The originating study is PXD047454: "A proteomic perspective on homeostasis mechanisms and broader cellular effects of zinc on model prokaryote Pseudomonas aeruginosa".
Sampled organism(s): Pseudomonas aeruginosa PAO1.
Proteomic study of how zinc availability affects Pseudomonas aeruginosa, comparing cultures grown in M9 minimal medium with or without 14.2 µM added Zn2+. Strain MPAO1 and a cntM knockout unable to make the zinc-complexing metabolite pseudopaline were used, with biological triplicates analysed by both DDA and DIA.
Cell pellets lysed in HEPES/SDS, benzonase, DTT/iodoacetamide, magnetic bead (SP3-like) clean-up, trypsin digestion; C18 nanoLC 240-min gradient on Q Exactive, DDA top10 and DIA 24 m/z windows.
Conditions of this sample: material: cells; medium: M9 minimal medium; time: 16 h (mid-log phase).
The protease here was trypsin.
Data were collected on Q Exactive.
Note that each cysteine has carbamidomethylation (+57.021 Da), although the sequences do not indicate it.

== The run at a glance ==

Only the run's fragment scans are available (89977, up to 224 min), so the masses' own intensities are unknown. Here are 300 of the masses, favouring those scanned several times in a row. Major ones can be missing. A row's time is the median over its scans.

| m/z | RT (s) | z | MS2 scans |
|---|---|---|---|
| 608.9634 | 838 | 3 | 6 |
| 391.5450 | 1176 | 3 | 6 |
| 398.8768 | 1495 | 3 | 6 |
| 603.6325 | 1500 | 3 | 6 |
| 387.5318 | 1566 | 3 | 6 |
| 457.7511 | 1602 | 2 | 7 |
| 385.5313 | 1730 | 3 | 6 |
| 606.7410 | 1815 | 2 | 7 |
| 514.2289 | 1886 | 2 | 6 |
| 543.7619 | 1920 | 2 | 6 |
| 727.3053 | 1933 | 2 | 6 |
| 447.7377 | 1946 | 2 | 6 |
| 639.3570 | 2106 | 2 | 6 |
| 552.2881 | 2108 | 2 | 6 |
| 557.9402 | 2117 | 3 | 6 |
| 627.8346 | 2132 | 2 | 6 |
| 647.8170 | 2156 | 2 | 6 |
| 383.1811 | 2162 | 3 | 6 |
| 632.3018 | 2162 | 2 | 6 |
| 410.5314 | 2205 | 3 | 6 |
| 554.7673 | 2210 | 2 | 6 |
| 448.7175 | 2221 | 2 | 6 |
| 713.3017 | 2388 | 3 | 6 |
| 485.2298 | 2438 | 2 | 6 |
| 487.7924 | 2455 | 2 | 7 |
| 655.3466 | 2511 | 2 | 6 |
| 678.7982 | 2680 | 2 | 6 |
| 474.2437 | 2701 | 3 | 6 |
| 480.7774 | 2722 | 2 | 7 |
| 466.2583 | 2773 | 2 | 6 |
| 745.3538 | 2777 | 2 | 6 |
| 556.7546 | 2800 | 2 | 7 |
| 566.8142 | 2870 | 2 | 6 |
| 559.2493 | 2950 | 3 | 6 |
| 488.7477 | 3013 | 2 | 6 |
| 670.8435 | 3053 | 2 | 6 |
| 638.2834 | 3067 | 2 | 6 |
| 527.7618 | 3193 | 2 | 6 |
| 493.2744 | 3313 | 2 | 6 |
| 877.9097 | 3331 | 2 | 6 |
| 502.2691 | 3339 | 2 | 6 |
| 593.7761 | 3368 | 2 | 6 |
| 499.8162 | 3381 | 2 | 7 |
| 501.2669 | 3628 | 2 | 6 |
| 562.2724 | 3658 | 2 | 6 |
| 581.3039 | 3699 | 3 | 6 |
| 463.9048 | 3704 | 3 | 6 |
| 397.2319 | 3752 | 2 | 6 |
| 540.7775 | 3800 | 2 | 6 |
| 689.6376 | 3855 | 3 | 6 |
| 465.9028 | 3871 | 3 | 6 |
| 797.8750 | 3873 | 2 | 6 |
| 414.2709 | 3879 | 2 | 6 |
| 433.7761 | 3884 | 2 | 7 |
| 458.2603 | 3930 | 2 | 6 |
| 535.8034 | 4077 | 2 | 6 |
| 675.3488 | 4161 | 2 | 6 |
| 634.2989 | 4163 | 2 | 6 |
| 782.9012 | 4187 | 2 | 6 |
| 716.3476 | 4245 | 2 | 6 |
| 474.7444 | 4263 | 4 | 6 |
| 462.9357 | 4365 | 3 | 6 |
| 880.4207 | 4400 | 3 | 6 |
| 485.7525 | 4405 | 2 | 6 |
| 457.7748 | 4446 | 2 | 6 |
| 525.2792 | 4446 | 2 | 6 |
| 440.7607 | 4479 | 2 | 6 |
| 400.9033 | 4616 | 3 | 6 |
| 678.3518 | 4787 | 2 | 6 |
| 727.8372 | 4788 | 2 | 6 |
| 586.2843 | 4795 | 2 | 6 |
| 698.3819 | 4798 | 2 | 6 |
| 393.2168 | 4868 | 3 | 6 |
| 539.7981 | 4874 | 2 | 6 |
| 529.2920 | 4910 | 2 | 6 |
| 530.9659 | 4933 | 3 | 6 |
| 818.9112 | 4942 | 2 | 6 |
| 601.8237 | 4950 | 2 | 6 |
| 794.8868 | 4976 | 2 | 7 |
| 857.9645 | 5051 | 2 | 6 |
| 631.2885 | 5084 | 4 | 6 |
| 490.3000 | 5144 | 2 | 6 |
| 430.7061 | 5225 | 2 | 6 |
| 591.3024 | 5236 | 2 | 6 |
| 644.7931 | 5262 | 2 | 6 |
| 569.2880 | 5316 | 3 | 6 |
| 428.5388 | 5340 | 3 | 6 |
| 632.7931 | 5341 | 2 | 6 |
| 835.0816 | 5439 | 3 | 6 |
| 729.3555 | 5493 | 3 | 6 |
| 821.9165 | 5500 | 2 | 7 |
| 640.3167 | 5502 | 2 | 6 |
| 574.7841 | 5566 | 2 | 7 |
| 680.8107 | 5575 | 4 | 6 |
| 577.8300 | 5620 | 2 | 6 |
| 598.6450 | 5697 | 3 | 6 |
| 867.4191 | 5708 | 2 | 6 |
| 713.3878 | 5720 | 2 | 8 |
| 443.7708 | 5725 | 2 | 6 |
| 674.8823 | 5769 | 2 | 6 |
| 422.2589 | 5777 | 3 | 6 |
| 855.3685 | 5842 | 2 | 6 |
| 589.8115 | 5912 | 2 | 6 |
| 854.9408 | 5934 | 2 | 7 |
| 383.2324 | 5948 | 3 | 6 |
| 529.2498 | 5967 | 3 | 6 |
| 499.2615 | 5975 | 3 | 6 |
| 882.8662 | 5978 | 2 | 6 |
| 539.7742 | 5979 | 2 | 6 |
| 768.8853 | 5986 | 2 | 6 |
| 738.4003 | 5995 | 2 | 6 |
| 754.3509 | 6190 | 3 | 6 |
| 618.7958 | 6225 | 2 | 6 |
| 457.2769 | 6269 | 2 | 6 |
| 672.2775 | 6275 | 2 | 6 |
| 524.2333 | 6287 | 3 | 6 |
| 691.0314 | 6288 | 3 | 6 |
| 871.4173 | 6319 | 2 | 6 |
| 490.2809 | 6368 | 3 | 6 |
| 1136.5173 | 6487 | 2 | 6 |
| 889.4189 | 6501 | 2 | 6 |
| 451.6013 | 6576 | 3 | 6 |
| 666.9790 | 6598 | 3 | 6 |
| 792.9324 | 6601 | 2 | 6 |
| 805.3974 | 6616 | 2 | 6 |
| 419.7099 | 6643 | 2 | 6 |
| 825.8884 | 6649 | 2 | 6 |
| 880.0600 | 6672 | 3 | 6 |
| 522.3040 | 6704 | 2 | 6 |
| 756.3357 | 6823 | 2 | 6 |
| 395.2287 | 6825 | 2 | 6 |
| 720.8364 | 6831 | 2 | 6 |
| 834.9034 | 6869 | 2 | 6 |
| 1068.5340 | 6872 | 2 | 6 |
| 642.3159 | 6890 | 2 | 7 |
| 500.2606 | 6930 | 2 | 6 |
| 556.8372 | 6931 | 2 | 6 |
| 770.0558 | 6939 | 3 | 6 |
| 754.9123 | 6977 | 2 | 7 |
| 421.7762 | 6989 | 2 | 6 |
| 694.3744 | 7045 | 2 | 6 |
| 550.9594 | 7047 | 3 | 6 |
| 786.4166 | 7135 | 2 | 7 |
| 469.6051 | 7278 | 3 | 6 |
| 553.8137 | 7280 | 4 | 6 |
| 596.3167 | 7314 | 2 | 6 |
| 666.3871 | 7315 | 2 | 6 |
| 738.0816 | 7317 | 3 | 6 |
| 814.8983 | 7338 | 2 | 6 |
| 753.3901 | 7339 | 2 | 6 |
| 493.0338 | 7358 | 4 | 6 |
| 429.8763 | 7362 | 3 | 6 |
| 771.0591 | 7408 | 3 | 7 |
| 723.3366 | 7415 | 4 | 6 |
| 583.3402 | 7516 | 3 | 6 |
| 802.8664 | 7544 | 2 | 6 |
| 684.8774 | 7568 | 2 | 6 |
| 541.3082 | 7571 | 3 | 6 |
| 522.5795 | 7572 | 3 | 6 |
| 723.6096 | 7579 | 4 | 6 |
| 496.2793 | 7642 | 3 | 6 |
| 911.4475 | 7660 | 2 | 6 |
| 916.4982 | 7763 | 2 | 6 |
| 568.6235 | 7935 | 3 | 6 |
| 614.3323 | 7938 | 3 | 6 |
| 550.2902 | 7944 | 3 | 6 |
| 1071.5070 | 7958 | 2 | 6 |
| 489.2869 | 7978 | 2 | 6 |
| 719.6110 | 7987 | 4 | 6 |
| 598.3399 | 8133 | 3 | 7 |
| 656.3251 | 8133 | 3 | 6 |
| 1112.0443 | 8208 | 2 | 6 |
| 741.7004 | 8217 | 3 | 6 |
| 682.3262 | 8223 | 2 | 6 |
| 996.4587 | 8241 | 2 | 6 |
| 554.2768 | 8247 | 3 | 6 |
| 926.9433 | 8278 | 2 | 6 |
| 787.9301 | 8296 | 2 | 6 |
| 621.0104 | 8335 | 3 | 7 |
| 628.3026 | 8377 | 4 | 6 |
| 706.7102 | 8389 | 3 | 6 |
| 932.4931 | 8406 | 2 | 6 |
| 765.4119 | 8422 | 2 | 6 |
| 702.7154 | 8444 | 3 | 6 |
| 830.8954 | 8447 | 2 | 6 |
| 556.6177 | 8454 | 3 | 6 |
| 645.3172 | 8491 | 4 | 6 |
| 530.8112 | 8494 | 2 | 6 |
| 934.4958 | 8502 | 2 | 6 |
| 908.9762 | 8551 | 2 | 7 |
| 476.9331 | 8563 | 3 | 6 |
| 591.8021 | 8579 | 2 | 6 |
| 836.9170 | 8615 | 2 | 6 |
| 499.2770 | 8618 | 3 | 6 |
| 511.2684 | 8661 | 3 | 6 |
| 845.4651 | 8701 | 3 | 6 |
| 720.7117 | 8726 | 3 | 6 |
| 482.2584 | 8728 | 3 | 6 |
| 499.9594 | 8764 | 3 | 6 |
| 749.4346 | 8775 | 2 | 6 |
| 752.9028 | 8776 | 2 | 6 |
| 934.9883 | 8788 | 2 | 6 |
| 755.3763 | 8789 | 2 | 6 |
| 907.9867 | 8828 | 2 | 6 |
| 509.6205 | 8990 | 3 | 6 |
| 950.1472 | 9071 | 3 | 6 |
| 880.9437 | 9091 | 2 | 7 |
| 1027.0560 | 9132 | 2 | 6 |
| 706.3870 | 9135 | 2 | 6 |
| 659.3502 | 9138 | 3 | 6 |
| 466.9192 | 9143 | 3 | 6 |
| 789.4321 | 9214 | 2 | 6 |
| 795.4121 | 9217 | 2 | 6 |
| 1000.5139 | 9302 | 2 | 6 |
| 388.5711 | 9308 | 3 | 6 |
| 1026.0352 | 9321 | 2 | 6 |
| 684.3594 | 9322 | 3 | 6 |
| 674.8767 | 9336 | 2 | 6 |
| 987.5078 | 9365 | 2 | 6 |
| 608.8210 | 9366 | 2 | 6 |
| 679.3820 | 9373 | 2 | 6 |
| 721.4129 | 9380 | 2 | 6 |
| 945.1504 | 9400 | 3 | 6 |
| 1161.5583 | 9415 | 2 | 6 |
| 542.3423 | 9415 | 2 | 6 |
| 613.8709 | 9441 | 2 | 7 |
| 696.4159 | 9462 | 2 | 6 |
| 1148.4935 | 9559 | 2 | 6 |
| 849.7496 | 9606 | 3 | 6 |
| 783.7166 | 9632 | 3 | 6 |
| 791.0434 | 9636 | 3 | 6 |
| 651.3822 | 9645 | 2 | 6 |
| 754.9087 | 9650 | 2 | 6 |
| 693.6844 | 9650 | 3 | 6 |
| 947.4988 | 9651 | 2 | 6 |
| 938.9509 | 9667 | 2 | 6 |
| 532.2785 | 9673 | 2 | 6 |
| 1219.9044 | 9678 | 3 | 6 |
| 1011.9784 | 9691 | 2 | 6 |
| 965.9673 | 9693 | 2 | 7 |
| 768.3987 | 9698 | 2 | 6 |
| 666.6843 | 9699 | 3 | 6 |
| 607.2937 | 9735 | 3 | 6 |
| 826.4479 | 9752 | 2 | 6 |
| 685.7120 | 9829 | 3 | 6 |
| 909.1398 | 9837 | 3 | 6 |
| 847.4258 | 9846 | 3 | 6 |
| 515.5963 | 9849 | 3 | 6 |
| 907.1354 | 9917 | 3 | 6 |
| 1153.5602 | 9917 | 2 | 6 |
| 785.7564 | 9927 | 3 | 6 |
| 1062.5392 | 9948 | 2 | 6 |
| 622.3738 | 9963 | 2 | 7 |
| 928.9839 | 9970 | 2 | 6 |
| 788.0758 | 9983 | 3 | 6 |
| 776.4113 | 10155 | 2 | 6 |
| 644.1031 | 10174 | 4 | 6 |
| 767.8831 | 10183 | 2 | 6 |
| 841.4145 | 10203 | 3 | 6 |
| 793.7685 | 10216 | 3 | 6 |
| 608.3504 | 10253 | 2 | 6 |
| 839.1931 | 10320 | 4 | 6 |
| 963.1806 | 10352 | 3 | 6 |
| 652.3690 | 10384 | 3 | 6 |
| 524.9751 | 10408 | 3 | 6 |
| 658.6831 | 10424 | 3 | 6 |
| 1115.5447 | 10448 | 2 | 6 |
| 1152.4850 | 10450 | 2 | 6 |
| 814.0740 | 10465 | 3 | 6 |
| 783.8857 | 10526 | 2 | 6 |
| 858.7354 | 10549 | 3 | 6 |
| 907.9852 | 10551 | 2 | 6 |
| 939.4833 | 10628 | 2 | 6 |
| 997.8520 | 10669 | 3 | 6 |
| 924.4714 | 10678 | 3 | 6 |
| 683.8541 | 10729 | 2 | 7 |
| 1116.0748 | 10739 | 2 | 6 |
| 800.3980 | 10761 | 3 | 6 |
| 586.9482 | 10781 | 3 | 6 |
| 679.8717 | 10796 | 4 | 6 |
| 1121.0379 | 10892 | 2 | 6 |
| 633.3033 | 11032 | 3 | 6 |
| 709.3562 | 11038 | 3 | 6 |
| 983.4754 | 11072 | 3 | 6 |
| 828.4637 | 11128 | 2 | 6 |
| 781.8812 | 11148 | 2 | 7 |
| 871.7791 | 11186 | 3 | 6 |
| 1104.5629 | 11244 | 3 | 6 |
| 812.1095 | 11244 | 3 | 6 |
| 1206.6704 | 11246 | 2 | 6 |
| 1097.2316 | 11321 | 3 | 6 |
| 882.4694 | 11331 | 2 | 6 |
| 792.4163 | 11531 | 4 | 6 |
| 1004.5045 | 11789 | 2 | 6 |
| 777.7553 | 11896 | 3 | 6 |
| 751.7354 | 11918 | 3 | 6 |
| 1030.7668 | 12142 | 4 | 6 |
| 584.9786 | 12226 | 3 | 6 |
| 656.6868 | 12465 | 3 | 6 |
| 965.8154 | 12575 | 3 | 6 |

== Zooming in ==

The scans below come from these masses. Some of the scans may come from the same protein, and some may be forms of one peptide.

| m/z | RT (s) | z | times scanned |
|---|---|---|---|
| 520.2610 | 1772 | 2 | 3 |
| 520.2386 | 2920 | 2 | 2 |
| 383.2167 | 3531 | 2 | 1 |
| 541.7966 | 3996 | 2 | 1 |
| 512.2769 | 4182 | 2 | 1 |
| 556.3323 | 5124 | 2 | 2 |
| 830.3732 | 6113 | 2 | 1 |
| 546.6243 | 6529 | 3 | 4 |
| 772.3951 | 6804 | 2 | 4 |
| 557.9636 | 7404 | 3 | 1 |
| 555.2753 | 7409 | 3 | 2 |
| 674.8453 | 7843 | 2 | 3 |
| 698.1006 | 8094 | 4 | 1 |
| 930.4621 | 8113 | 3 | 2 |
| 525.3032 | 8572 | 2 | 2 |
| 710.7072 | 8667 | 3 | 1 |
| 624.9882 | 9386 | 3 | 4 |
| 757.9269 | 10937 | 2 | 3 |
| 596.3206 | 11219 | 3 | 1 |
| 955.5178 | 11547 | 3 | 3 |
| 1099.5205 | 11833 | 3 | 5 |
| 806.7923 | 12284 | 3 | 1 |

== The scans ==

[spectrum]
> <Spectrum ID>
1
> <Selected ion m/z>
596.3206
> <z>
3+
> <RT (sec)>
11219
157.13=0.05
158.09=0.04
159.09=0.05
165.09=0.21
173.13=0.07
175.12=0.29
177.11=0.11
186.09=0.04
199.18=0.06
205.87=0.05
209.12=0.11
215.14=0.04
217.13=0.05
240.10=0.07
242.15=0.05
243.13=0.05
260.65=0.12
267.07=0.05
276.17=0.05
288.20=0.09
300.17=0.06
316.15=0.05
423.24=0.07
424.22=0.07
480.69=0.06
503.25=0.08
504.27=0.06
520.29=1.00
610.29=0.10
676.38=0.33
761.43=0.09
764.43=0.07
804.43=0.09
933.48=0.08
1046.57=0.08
Fragment matches: y1 +R = 175.12 | y2 +T = 276.17 | y3 +F = 423.24 | y4 +P = 520.29 | y4 2+ = 260.65 | y6 +GV = 676.38 | y8 +EQ = 933.48 | y9 +I = 1046.57 | y1-NH3 = 158.09 | b4-H2O = 424.22 | b5-H2O = 610.29 | internal-QG = 186.09 | internal-IE-CO = 215.14 | internal-IQ = 242.15 | internal-IE = 243.13 | internal-WL = 300.17 | Imm-W = 159.09
ID: EAIQWLIEQGVPFTR [near certain]
Protein: L-aspartate oxidase (nadB, Q51363)

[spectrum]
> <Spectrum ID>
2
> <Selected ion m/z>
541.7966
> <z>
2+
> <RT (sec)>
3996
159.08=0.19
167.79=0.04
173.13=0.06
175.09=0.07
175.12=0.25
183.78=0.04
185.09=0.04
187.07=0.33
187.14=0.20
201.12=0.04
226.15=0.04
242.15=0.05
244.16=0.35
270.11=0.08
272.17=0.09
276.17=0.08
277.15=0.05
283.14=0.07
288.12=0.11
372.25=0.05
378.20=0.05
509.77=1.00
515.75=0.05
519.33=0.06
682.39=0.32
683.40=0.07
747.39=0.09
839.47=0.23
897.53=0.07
Fragment matches: y2 +PK = 244.16 | y3 +K = 372.25 | y4 +F = 519.33 | y5 +Y = 682.39 | b2 +GE = 187.07 | b3 +T = 288.12 | y2-H2O = 226.15 | b3-H2O = 270.11 | a2 = 159.08 | internal-TLY = 378.20
ID: GETLYFKPK [near certain]
Protein: Sulfate/thiosulfate import ATP-binding protein CysA (cysA, Q9I6L0)

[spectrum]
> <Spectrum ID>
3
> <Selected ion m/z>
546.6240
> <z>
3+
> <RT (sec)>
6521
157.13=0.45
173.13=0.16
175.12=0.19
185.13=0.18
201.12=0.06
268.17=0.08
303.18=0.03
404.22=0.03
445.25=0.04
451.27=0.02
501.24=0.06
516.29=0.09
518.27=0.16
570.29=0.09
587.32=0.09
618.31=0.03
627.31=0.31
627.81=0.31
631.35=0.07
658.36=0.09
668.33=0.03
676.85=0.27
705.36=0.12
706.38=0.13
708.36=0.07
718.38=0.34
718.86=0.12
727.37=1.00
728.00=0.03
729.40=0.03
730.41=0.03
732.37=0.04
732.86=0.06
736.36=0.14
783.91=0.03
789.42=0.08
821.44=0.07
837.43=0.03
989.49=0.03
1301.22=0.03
Fragment matches: y1 +R = 175.12 | y4 +VNG = 445.25 | y5 +A = 516.29 | y6 +A = 587.32 | y7 +A = 658.36 | y8 +A = 729.40 | b4 = 451.27 | b8 = 837.43 | y8 isotope = 730.41
ID: THLVSPAMAAAAAVNGR isolated at M+1 [very likely]
Protein: 3-isopropylmalate dehydratase large subunit (leuC, Q9HZA3)

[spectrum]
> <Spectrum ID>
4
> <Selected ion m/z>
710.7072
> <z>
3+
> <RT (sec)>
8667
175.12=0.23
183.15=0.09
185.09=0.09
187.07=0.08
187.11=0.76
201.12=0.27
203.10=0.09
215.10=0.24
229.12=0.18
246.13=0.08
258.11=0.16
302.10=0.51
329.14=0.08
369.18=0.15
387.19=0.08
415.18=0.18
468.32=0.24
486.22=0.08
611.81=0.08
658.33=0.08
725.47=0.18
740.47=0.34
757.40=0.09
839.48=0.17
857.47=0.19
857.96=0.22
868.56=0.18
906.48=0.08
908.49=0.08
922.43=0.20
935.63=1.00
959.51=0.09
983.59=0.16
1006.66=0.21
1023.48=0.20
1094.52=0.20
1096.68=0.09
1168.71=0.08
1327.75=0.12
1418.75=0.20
Fragment matches: y1 +R = 175.12 | y6 = 740.47 | y7 +K = 868.56 | y8 +D = 983.59 | y9 +I = 1096.68 | y11 +CA = 1327.75 | y15 2+ = 857.47 | b2 +DV = 215.10 | a2 = 187.11 | internal-GDTL = 387.19 | y15 2+ isotope = 857.96
ID: DVTTGDTLCAIDKPIILER [very likely]
Protein: Elongation factor G 2 (fusB, Q9I244)

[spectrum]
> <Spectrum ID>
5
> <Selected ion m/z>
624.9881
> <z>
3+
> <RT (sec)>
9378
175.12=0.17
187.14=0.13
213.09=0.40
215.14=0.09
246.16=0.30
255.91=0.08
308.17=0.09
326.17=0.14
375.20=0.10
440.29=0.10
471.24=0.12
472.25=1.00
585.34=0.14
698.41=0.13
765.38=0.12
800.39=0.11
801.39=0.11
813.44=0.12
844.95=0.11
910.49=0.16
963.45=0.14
Fragment matches: y1 +R = 175.12 | y2 +A = 246.16 | y3 +E = 375.20 | y4 +P = 472.25 | y5 +L = 585.34 | y6 +L = 698.41 | y7 +D = 813.44 | y8 +P = 910.49 | b3 +GLH = 308.17 | b4 +Y = 471.24 | b7 +TLD = 800.39 | b8 +Y = 963.45 | internal-TL-CO = 187.14 | internal-PD = 213.09 | internal-TL = 215.14 | internal-PDL = 326.17
ID: GLHYTLDYPDLLPEAR [near certain]
Protein: L-aspartate oxidase (nadB, Q51363)

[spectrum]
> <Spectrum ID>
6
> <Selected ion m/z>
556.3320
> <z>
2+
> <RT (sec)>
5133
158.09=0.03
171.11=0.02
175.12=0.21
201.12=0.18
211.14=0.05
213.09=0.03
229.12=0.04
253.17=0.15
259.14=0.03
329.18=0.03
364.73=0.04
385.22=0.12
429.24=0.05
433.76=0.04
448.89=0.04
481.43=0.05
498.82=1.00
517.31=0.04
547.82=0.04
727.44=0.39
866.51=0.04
Fragment matches: y1 +R = 175.12 | y5 = 517.31 | y7 +PL = 727.44 | y9 2+ +IR = 498.82 | b2 +DI = 229.12 | b3 +R = 385.22 | y1-NH3 = 158.09 | y2-NH3 = 259.14 | y8-NH3 = 866.51 | y8-NH3 2+ = 433.76 | a2 = 201.12 | parent-NH3 2+ = 547.82 | internal-LG = 171.11 | internal-PL = 211.14
ID: DIRPLGAITR [near certain]
Protein: Sulfate/thiosulfate import ATP-binding protein CysA (cysA, Q9I6L0)

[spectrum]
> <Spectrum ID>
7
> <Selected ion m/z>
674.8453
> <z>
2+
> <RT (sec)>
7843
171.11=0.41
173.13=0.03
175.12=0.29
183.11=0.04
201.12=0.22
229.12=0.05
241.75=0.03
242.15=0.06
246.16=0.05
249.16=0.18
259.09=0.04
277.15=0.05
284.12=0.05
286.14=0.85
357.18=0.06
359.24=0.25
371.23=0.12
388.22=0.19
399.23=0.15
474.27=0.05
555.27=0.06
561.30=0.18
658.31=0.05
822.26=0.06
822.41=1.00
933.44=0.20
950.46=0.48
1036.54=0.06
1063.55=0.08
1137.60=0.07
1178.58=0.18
Fragment matches: y1 +R = 175.12 | y2 +A = 246.16 | y3 +I = 359.24 | y4 +D = 474.27 | y5 +S = 561.30 | y7 +FN = 822.41 | y8 +Q = 950.46 | y9 +L = 1063.55 | y10 +D = 1178.58 | b2 +GL = 171.11 | b3 +D = 286.14 | b4 +L = 399.23 | y6-NH3 = 658.31 | y8-NH3 = 933.44 | a4 = 371.23 | internal-LD-CO = 201.12 | internal-LD = 229.12 | internal-LQ = 242.15 | internal-DLQ = 357.18
ID: GLDLQFNSDIAR [near certain]
Protein: Glutathione reductase (gor, P23189)

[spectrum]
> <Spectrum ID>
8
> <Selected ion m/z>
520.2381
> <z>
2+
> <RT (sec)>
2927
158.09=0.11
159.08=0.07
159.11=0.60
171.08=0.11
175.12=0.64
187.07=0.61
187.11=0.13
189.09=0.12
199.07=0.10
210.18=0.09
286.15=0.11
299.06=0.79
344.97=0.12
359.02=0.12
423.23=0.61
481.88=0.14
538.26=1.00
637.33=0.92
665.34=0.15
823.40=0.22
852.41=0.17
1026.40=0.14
Fragment matches: y1 +R = 175.12 | y3 +TF = 423.23 | y4 +D = 538.26 | y5 +V = 637.33 | y7 +GE = 823.40 | y1-NH3 = 158.09 | b2-H2O = 199.07 | a2 = 189.09 | internal-GE-CO = 159.08 | internal-GE = 187.07
ID: ESGEVDTFR [near certain]
Protein: L-aspartate oxidase (nadB, Q51363)

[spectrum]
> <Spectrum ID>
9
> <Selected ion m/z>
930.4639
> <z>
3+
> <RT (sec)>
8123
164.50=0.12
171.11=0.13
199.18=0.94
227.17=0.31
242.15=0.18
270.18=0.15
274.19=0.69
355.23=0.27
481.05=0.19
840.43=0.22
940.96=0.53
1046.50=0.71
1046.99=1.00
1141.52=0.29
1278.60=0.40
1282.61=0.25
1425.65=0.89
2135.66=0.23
Fragment matches: y2 +VR = 274.19 | y7 = 840.43 | y10 +GED = 1141.52 | y11 +H = 1278.60 | y12 +F = 1425.65 | y19 2+ = 1046.50 | b2 +II = 227.17 | b4 +AG = 355.23 | a2 = 199.18 | internal-GL = 171.11 | internal-IAG = 242.15
ID: IIAGLETPDAGNIVFHGEDVSQHDVR [very likely]
Protein: Sulfate/thiosulfate import ATP-binding protein CysA (cysA, Q9I6L0)

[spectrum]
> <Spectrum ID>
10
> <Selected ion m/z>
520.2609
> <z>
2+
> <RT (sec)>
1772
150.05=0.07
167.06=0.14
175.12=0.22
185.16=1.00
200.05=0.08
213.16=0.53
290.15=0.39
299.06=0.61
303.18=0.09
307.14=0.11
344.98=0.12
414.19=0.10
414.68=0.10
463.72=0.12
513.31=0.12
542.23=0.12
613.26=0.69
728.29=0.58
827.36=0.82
Fragment matches: y1 +R = 175.12 | y2 +D = 290.15 | y4 +HD = 542.23 | y5 +A = 613.26 | y5 2+ = 307.14 | y6 +D = 728.29 | y7 +V = 827.36 | y7 2+ = 414.19 | y8 2+ +V = 463.72 | b2 +LV = 213.16 | a2 = 185.16 | y7 2+ isotope = 414.68
ID: LVVDAHDDR [near certain]
Protein: Glutathione reductase (gor, P23189)

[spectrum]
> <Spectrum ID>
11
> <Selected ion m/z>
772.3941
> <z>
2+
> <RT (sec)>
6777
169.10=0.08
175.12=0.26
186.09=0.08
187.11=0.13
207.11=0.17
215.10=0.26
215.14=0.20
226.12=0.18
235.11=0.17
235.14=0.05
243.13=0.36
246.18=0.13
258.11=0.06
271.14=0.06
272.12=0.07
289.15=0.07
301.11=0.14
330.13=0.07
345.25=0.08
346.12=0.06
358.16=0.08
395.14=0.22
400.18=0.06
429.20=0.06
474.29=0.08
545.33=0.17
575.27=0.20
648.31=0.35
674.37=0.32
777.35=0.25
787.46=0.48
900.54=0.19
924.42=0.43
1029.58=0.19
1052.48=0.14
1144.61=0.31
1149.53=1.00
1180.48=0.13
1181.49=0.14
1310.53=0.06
Fragment matches: y2 +VK = 246.18 | y3 +V = 345.25 | y4 +E = 474.29 | y5 +A = 545.33 | y6 +E = 674.37 | y7 +I = 787.46 | y8 +L = 900.54 | y9 +E = 1029.58 | y10 +D = 1144.61 | b2 +VD = 215.10 | b3 +G = 272.12 | b4 +Q = 400.18 | b10-H2O = 1052.48 | a2 = 187.11 | internal-DGQ = 301.11 | internal-EAE = 330.13 | internal-DEL = 358.16 | internal-EAEV = 429.20
ID: VDGQDELIEAEVVK [near certain]
Protein: Sulfate/thiosulfate import ATP-binding protein CysA (cysA, Q9I6L0)
Probably co-isolated: YACPQFEGGMLDR (2+, m/z 772.34): y1 = 175.12 | b2 = 235.11 | b3 = 395.14 | y6 = 648.31 | y7 = 777.35 | y8 = 924.42 | y10 = 1149.53

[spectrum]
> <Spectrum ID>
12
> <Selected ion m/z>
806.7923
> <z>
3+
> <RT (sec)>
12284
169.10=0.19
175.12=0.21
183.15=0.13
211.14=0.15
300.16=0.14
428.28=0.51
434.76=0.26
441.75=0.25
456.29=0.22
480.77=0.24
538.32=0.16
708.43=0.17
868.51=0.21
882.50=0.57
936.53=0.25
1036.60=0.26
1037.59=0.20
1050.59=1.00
Fragment matches: y1 +R = 175.12 | y4 +PAI = 456.29 | y8 = 882.50 | y8 2+ = 441.75 | y10 +PA = 1050.59 | internal-PA = 169.10 | internal-PL-CO = 183.15 | internal-PL = 211.14
ID: GVPLVLDAVIDYLPAPSEIPAIR [toss-up]
Protein: Elongation factor G 2 (fusB, Q9I244), if the peptide is right

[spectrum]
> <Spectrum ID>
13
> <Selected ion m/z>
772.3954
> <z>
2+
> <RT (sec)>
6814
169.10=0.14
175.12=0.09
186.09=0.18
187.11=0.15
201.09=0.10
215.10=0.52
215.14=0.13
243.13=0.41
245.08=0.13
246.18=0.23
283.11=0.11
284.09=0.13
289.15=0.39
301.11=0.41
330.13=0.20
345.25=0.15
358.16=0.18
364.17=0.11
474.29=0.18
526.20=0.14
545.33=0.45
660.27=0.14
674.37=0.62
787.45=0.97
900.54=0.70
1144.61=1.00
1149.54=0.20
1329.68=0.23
Same precursor as scan 11. Recurring here: that scan's y2, y3, y4, y5, y6, y7, y8 and y10.
Fragment matches: y2 +VK = 246.18 | y3 +V = 345.25 | y4 +E = 474.29 | y5 +A = 545.33 | y6 +E = 674.37 | y7 +I = 787.45 | y8 +L = 900.54 | y10 +DE = 1144.61 | y12 +GQ = 1329.68 | b2 +VD = 215.10 | a2 = 187.11 | internal-GQ = 186.09 | internal-EA = 201.09 | internal-EL-CO = 215.14 | internal-EL = 243.13 | internal-DE = 245.08 | internal-DGQ = 301.11 | internal-EAE = 330.13 | internal-DEL = 358.16
ID: VDGQDELIEAEVVK [near certain]
Protein: Sulfate/thiosulfate import ATP-binding protein CysA (cysA, Q9I6L0)

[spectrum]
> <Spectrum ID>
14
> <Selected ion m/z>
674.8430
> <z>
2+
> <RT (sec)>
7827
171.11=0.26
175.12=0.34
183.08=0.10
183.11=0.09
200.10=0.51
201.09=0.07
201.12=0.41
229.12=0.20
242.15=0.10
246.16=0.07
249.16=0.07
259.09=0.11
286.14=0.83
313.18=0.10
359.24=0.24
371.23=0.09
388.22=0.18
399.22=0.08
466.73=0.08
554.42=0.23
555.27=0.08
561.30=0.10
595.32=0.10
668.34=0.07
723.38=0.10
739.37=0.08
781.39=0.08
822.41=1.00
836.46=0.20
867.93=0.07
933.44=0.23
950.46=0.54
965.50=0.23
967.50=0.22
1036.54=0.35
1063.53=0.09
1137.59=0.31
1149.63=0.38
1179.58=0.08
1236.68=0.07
The same precursor as scan 7 and at about the same time. Recurring here: that scan's b3, b4, y1, y2, y3, y5, y7 and y8.
Fragment matches: y1 +R = 175.12 | y2 +A = 246.16 | y3 +I = 359.24 | y5 +SD = 561.30 | y7 +FN = 822.41 | y8 +Q = 950.46 | b2 +GL = 171.11 | b3 +D = 286.14 | b4 +L = 399.22 | y8-NH3 = 933.44 | y8-H2O 2+ = 466.73 | a4 = 371.23 | internal-LD-CO = 201.12 | internal-LD = 229.12 | internal-LQ = 242.15
ID: GLDLQFNSDIAR [near certain]
Protein: Glutathione reductase (gor, P23189)
Probably co-isolated: AQIAELQSFVSR (2+, m/z 674.86): b2 = 200.10 | b3 = 313.18 | y5 = 595.32 | y6 = 723.38 | y7 = 836.46 | y8 = 965.50 | y9 = 1036.54

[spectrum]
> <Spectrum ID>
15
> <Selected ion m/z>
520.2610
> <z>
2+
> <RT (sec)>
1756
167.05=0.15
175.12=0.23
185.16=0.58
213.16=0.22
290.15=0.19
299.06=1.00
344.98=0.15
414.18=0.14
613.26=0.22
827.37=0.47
Same precursor as scan 10 and at about the same time. The peaks in common include that scan's b2, y1, y2, y5, y7 and y7 2+.
Fragment matches: y1 +R = 175.12 | y2 +D = 290.15 | y5 +AHD = 613.26 | y7 +VD = 827.37 | y7 2+ = 414.18 | b2 +LV = 213.16 | a2 = 185.16
ID: LVVDAHDDR [near certain]
Protein: Glutathione reductase (gor, P23189)

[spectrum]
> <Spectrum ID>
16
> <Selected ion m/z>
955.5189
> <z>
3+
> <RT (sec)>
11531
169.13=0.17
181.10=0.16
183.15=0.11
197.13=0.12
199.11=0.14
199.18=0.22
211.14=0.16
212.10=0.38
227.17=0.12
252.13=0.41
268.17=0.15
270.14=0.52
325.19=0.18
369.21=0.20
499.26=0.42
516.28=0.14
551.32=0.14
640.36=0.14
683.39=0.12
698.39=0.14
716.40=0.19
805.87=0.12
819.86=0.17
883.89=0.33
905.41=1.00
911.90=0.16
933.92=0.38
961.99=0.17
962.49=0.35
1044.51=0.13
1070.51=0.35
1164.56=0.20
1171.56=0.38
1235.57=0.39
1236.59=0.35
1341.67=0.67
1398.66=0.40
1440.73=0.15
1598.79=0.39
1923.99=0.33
Fragment matches: y5 = 499.26 | y7 +AL = 683.39 | y10 +EEE = 1070.51 | y11 +T = 1171.56 | y13 +GL = 1341.67 | y14 +V = 1440.73 | y16 +GT = 1598.79 | y19 2+ +PNI = 961.99 | b2 +LI = 227.17 | a2 = 199.18 | internal-PTA-H2O = 252.13 | internal-PTA = 270.14 | internal-LPN = 325.19 | internal-PTAV = 369.21 | internal-PTAVF = 516.28 | y19 2+ isotope = 962.49
ID: LIPTAVFSLPNIGTVGLTEEEALSAGHK [very likely]
Protein: Glutathione reductase (gor, P23189)

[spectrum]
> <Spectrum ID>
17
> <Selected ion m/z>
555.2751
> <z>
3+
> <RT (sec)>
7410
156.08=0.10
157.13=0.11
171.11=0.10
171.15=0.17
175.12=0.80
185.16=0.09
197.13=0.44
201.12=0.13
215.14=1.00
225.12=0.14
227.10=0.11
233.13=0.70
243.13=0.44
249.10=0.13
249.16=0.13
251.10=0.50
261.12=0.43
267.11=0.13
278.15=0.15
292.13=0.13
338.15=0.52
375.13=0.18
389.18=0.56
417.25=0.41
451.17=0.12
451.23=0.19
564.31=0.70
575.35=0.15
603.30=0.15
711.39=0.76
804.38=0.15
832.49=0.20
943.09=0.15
Fragment matches: y1 +R = 175.12 | y3 +LE = 417.25 | y4 +F = 564.31 | y5 +F = 711.39 | b2 +EH = 267.11 | b3 +A = 338.15 | b4 +I = 451.23 | b2-H2O = 249.10
ID: EHAITSNEAFFLER [near certain]
Protein: Glutathione reductase (gor, P23189)

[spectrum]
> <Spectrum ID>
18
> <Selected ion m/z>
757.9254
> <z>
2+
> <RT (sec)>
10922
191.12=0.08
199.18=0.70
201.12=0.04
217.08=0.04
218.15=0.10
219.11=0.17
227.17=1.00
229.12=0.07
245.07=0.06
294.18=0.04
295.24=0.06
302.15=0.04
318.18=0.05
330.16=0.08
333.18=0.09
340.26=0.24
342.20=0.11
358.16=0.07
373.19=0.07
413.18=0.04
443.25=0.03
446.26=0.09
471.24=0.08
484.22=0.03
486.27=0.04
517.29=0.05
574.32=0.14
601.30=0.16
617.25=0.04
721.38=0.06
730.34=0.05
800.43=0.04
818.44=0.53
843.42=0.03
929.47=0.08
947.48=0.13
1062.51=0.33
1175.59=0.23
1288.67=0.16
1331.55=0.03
Fragment matches: y2 +AK = 218.15 | y3 +D = 333.18 | y4 +L = 446.26 | y5 +A = 517.29 | y6 +G = 574.32 | y7 +F = 721.38 | y8 +P = 818.44 | y9 +E = 947.48 | y10 +D = 1062.51 | y11 +L = 1175.59 | y12 +L = 1288.67 | b2 +IL = 227.17 | b3 +L = 340.26 | y2-NH3 = 201.12 | y8-H2O = 800.43 | y9-H2O = 929.47 | a2 = 199.18 | internal-DE-CO = 217.08 | internal-LD = 229.12 | internal-DE = 245.07 | internal-PFG = 302.15 | internal-LLD = 342.20 | internal-LDE = 358.16 | internal-PFGA = 373.19 | internal-LLDE = 471.24 | internal-PFGAL = 486.27 | internal-PFGALD = 601.30
ID: ILLLDEPFGALDAK [near certain]
Protein: Sulfate/thiosulfate import ATP-binding protein CysA (cysA, Q9I6L0)

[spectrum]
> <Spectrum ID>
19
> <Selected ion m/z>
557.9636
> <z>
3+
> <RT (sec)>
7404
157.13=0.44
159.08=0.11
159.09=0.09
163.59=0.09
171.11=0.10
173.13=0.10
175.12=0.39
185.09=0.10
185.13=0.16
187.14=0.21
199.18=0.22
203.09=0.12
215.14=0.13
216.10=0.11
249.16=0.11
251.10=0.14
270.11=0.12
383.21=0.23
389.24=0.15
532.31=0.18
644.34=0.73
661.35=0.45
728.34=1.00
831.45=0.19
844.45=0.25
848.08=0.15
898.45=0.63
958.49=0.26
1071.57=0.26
Fragment matches: y5 = 532.31 | y6 +E = 661.35 | y8 +GL = 831.45 | y12 2+ = 644.34 | b6 = 728.34 | b8 +LG = 898.45 | internal-LG = 171.11 | internal-NT = 216.10
ID: RPMLDDLGLENTAVK [very likely]
Protein: Glutathione reductase (gor, P23189)
Probably co-isolated: ASEMAILNANYIAHR (3+, m/z 558.62): b2 = 159.08 | y1 = 175.12 | y3 = 383.21 | y7 = 844.45 | y8 = 958.49 | y9 = 1071.57

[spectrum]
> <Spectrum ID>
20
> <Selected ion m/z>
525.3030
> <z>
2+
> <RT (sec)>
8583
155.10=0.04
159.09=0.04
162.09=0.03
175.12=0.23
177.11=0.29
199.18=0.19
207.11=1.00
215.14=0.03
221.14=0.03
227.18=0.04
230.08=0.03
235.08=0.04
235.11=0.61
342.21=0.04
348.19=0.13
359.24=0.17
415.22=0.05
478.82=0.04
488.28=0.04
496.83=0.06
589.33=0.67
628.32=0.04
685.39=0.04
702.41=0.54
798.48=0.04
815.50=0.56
Fragment matches: y1 +R = 175.12 | y3 +AL = 359.24 | y4 +E = 488.28 | y5 +T = 589.33 | y6 +I = 702.41 | y7 +L = 815.50 | b2 +SF = 235.11 | b3 +L = 348.19 | y3-NH3 = 342.21 | y6-NH3 = 685.39 | y7-NH3 = 798.48 | a2 = 207.11 | internal-LI-CO = 199.18 | internal-IT = 215.14 | internal-LI = 227.18 | internal-ITEA = 415.22
ID: SFLITEALR [near certain]
Protein: L-aspartate oxidase (nadB, Q51363)

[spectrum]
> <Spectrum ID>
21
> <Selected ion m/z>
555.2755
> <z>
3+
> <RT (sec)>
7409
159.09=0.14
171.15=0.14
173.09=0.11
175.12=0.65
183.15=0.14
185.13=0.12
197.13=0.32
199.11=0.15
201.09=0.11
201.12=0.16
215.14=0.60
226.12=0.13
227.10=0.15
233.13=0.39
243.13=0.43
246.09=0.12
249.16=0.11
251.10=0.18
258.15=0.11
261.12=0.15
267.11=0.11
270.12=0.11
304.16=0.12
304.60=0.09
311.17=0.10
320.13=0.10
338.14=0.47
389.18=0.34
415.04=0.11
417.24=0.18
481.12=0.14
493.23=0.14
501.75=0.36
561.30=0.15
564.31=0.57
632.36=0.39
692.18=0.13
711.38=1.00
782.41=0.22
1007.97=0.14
Same precursor as scan 17 and at about the same time. Shared peaks include that scan's b2, b3, y1, y3, y4 and y5.
Fragment matches: y1 +R = 175.12 | y2 +E = 304.16 | y3 +L = 417.24 | y4 +F = 564.31 | y5 +F = 711.38 | y6 +A = 782.41 | b2 +EH = 267.11 | b3 +A = 338.14 | b4 2+ +I = 226.12 | b3-H2O = 320.13
ID: EHAITSNEAFFLER [near certain]
Protein: Glutathione reductase (gor, P23189)

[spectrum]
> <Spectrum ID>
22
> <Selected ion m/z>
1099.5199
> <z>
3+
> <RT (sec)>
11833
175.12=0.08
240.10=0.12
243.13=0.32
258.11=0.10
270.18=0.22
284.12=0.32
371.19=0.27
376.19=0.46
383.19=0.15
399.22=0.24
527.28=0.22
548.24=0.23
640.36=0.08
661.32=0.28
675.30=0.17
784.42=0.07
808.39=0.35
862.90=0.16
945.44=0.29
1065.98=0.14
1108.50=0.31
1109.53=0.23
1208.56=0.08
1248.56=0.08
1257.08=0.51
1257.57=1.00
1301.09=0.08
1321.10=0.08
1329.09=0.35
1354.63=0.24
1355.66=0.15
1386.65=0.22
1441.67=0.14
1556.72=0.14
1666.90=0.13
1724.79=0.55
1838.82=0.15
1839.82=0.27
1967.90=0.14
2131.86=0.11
Fragment matches: y1 +R = 175.12 | y3 +SN = 376.19 | y5 +GD = 548.24 | y6 +L = 661.32 | y7 +F = 808.39 | y8 +H = 945.44 | y9 +Y = 1108.50 | y11 +FV = 1354.63 | y13 +SD = 1556.72 | y15 +PA = 1724.79 | y15 2+ = 862.90 | y16 +N = 1838.82 | y17 +E = 1967.90 | y18 2+ +Y = 1065.98 | y21 2+ +GEV = 1208.56 | y22 2+ +P = 1257.08 | y24 2+ +GS = 1329.09 | b3 +GVI = 270.18 | b4 +E = 399.22 | b5 +Q = 527.28 | b6 +I = 640.36 | b8 +GS = 784.42 | y22-NH3 2+ = 1248.56 | b14-NH3 = 1441.67 | internal-EQ-H2O = 240.10 | internal-IE = 243.13 | internal-EQ = 258.11 | internal-PGE = 284.12 | internal-IEQ = 371.19 | internal-PGEV = 383.19 | internal-PGEVYE = 675.30 | y16 isotope = 1839.82
ID: GVIEQIGSPGEVYENPASDFVYHFLGDSNR [near certain]
Protein: Sulfate/thiosulfate import ATP-binding protein CysA (cysA, Q9I6L0)

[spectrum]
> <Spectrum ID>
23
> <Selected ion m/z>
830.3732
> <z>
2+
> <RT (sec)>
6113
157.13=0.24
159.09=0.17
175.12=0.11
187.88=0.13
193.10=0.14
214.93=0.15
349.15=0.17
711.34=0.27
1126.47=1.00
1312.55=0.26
Fragment matches: y1 +R = 175.12 | y6 = 711.34 | y10 = 1126.47 | y11 +W = 1312.55 | a2 = 157.13 | Imm-W = 159.09
ID: AIYWNDADQGTSYR [very likely]
Protein: Elongation factor G 2 (fusB, Q9I244)

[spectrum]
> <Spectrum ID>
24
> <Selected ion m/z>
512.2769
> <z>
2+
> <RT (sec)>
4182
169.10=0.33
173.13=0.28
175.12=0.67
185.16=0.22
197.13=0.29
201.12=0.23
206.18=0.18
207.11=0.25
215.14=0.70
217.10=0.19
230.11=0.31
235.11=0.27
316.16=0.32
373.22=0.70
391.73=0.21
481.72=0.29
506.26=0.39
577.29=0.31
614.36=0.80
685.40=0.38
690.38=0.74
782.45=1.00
Fragment matches: y6 = 506.26 | y7 +A = 577.29 | y8 +L = 690.38 | b2 +FS = 235.11 | b2-H2O = 217.10 | b3-H2O = 316.16 | a2 = 207.11
ID: FSVLASGGASK [very likely]
Protein: L-aspartate oxidase (nadB, Q51363)
Probably co-isolated: EIPALQPTR (2+, m/z 512.79): y1 = 175.12 | y3 = 373.22 | y5 = 614.36 | y6 = 685.40 | y7 = 782.45

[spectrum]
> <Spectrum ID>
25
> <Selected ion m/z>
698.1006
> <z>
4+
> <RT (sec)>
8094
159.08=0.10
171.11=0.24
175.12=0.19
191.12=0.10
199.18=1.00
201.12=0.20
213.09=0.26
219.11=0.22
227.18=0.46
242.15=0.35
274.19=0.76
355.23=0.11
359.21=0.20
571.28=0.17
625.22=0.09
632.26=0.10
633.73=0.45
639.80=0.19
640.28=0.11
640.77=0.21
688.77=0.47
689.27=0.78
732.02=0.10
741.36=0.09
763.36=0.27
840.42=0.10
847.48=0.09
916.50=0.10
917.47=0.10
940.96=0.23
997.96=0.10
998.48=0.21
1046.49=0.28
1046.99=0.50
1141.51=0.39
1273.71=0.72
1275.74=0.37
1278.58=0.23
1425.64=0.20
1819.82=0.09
Same neutral mass as scan 9, in a different charge state and at about the same time. Recurring here: scan 9's b2, b4, y2, y7, y10, y11, y12 and y19 2+.
Fragment matches: y1 +R = 175.12 | y2 +V = 274.19 | y6 = 741.36 | y7 +V = 840.42 | y10 +GED = 1141.51 | y11 +H = 1278.58 | y11 2+ = 639.80 | y12 +F = 1425.64 | y18 2+ = 997.96 | y19 2+ +P = 1046.49 | b2 +II = 227.18 | b4 +AG = 355.23 | a2 = 199.18 | internal-IAG = 242.15 | y19 2+ isotope = 1046.99
ID: IIAGLETPDAGNIVFHGEDVSQHDVR [very likely]
Protein: Sulfate/thiosulfate import ATP-binding protein CysA (cysA, Q9I6L0)

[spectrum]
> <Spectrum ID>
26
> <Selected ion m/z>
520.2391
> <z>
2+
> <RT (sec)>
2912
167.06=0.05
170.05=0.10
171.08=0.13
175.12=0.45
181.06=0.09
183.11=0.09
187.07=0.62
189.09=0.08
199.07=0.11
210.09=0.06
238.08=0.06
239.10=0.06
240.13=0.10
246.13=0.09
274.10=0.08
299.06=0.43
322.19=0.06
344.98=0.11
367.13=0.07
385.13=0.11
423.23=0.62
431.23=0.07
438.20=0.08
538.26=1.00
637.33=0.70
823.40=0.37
The same precursor as scan 8 and at about the same time. Shared peaks include that scan's y1, y3, y4, y5 and y7.
Fragment matches: y1 +R = 175.12 | y2 +F = 322.19 | y3 +T = 423.23 | y4 +D = 538.26 | y5 +V = 637.33 | y7 +GE = 823.40 | b3 +ESG = 274.10 | b2-H2O = 199.07 | b4-H2O = 385.13 | a2 = 189.09 | internal-GE = 187.07
ID: ESGEVDTFR [near certain]
Protein: L-aspartate oxidase (nadB, Q51363)

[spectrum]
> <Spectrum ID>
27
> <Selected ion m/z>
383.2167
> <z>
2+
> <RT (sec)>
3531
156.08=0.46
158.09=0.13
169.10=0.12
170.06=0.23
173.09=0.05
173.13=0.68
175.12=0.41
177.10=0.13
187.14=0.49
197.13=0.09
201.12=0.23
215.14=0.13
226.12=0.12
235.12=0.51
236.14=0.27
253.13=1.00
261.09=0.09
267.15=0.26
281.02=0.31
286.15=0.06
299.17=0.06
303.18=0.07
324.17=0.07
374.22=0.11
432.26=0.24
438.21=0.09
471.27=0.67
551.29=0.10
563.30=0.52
Fragment matches: y1 +H = 156.08 | y2 +P = 253.13 | y3 +A = 324.17 | y4 +N = 438.21 | y5 +L = 551.29 | b2 +LT = 215.14 | y2-H2O = 235.12 | b2-H2O = 197.13 | a2 = 187.14 | parent-H2O 2+ = 374.22 | internal-LNA = 299.17
ID: LTLNAPH [near certain]
Protein: Cupin type-2 domain-containing protein (PA1140, Q9I4J5)

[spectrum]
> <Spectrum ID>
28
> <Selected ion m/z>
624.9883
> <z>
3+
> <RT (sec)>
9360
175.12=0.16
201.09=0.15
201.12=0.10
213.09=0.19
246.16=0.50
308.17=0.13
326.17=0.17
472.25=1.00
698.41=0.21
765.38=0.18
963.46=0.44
Same precursor as scan 5 and at about the same time. The peaks in common include that scan's b3, b8, y1, y2, y4 and y6.
Fragment matches: y1 +R = 175.12 | y2 +A = 246.16 | y4 +PE = 472.25 | y6 +LL = 698.41 | b3 +GLH = 308.17 | b8 = 963.46 | internal-EA = 201.09 | internal-PD = 213.09 | internal-PDL = 326.17
ID: GLHYTLDYPDLLPEAR [very likely]
Protein: L-aspartate oxidase (nadB, Q51363)

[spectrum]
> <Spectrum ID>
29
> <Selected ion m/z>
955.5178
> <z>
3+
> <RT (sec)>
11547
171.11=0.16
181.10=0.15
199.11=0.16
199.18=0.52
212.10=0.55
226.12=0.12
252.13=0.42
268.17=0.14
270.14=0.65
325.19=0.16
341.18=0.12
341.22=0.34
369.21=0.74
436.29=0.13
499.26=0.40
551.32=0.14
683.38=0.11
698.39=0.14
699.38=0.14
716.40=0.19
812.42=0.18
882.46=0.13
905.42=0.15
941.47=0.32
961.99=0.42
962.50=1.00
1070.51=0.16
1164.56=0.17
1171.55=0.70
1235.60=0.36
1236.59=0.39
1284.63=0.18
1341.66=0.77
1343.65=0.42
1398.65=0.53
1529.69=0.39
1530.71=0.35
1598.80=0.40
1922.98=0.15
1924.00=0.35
Same precursor as scan 16 and at about the same time. The peaks in common include that scan's y5, y7, y10, y11, y13, y16 and y19 2+.
Fragment matches: y5 = 499.26 | y7 +AL = 683.38 | y8 +E = 812.42 | y9 +E = 941.47 | y10 +E = 1070.51 | y11 +T = 1171.55 | y12 +L = 1284.63 | y13 +G = 1341.66 | y16 +GTV = 1598.80 | y19 +PNI = 1922.98 | y19 2+ = 961.99 | a2 = 199.18 | internal-PTA-H2O = 252.13 | internal-PTA = 270.14 | internal-LPN = 325.19 | internal-PTAV = 369.21
ID: LIPTAVFSLPNIGTVGLTEEEALSAGHK [very likely]
Protein: Glutathione reductase (gor, P23189)
Probably co-isolated: LGPLMYAEEEGEVFLGR (2+, m/z 955.47): b2 = 171.11 | b3 = 268.17 | y10 = 1164.56 | y12 = 1398.65 | y13 = 1529.69

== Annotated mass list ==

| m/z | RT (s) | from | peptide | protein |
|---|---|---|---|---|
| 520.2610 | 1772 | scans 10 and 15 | LVVDAHDDR | gor |
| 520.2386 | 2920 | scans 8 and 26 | ESGEVDTFR | nadB |
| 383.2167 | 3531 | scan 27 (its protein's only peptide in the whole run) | LTLNAPH | Cupin type-2 domain-containing protein (Q9I4J5) (rests on one peptide) |
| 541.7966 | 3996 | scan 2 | GETLYFKPK | cysA |
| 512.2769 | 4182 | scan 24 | FSVLASGGASK | nadB |
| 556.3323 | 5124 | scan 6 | DIRPLGAITR | cysA |
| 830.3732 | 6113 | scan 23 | AIYWNDADQGTSYR | fusB |
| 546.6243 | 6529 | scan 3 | THLVSPAMAAAAAVNGR isolated at M+1 | leuC |
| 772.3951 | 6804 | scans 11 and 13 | VDGQDELIEAEVVK | cysA |
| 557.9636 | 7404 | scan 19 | RPMLDDLGLENTAVK | gor |
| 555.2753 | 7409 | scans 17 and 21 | EHAITSNEAFFLER | gor |
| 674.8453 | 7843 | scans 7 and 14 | GLDLQFNSDIAR | gor |
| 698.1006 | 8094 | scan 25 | IIAGLETPDAGNIVFHGEDVSQHDVR | cysA |
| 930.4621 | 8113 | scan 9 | IIAGLETPDAGNIVFHGEDVSQHDVR | cysA |
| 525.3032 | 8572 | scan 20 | SFLITEALR | nadB |
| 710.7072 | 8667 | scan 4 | DVTTGDTLCAIDKPIILER | fusB |
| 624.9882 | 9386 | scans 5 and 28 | GLHYTLDYPDLLPEAR | nadB |
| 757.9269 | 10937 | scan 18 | ILLLDEPFGALDAK | cysA |
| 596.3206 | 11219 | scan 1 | EAIQWLIEQGVPFTR | nadB |
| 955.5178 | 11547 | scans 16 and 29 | LIPTAVFSLPNIGTVGLTEEEALSAGHK | gor |
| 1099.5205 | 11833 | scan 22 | GVIEQIGSPGEVYENPASDFVYHFLGDSNR | cysA |
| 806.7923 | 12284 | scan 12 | GVPLVLDAVIDYLPAPSEIPAIR (uncertain) | fusB, if the peptide is right |

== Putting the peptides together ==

- Scans 1, 5, 8, 20, 24, 26 and 28: 5 peptides of L-aspartate oxidase (nadB, Q51363). These scans cover residues 90-104, 188-196, 199-209, 255-263 and 512-527 of its 538 residues.
- Scans 2, 6, 9, 11, 13, 18, 22 and 25: 6 peptides of Sulfate/thiosulfate import ATP-binding protein CysA (cysA, Q9I6L0). These scans cover residues 47-72, 157-170, 213-242, 275-284, 289-302 and 313-321 of its 329 residues.
- Scans 4 and 23: 2 peptides of Elongation factor G 2 (fusB, Q9I244). These scans cover residues 191-204 and 391-409 of its 702 residues. Scan 12 may belong here too.
- Scans 7, 10, 14, 15, 16, 17, 19, 21 and 29: 5 peptides of Glutathione reductase (gor, P23189). These scans cover residues 151-164, 221-232, 263-277, 337-364 and 390-398 of its 451 residues.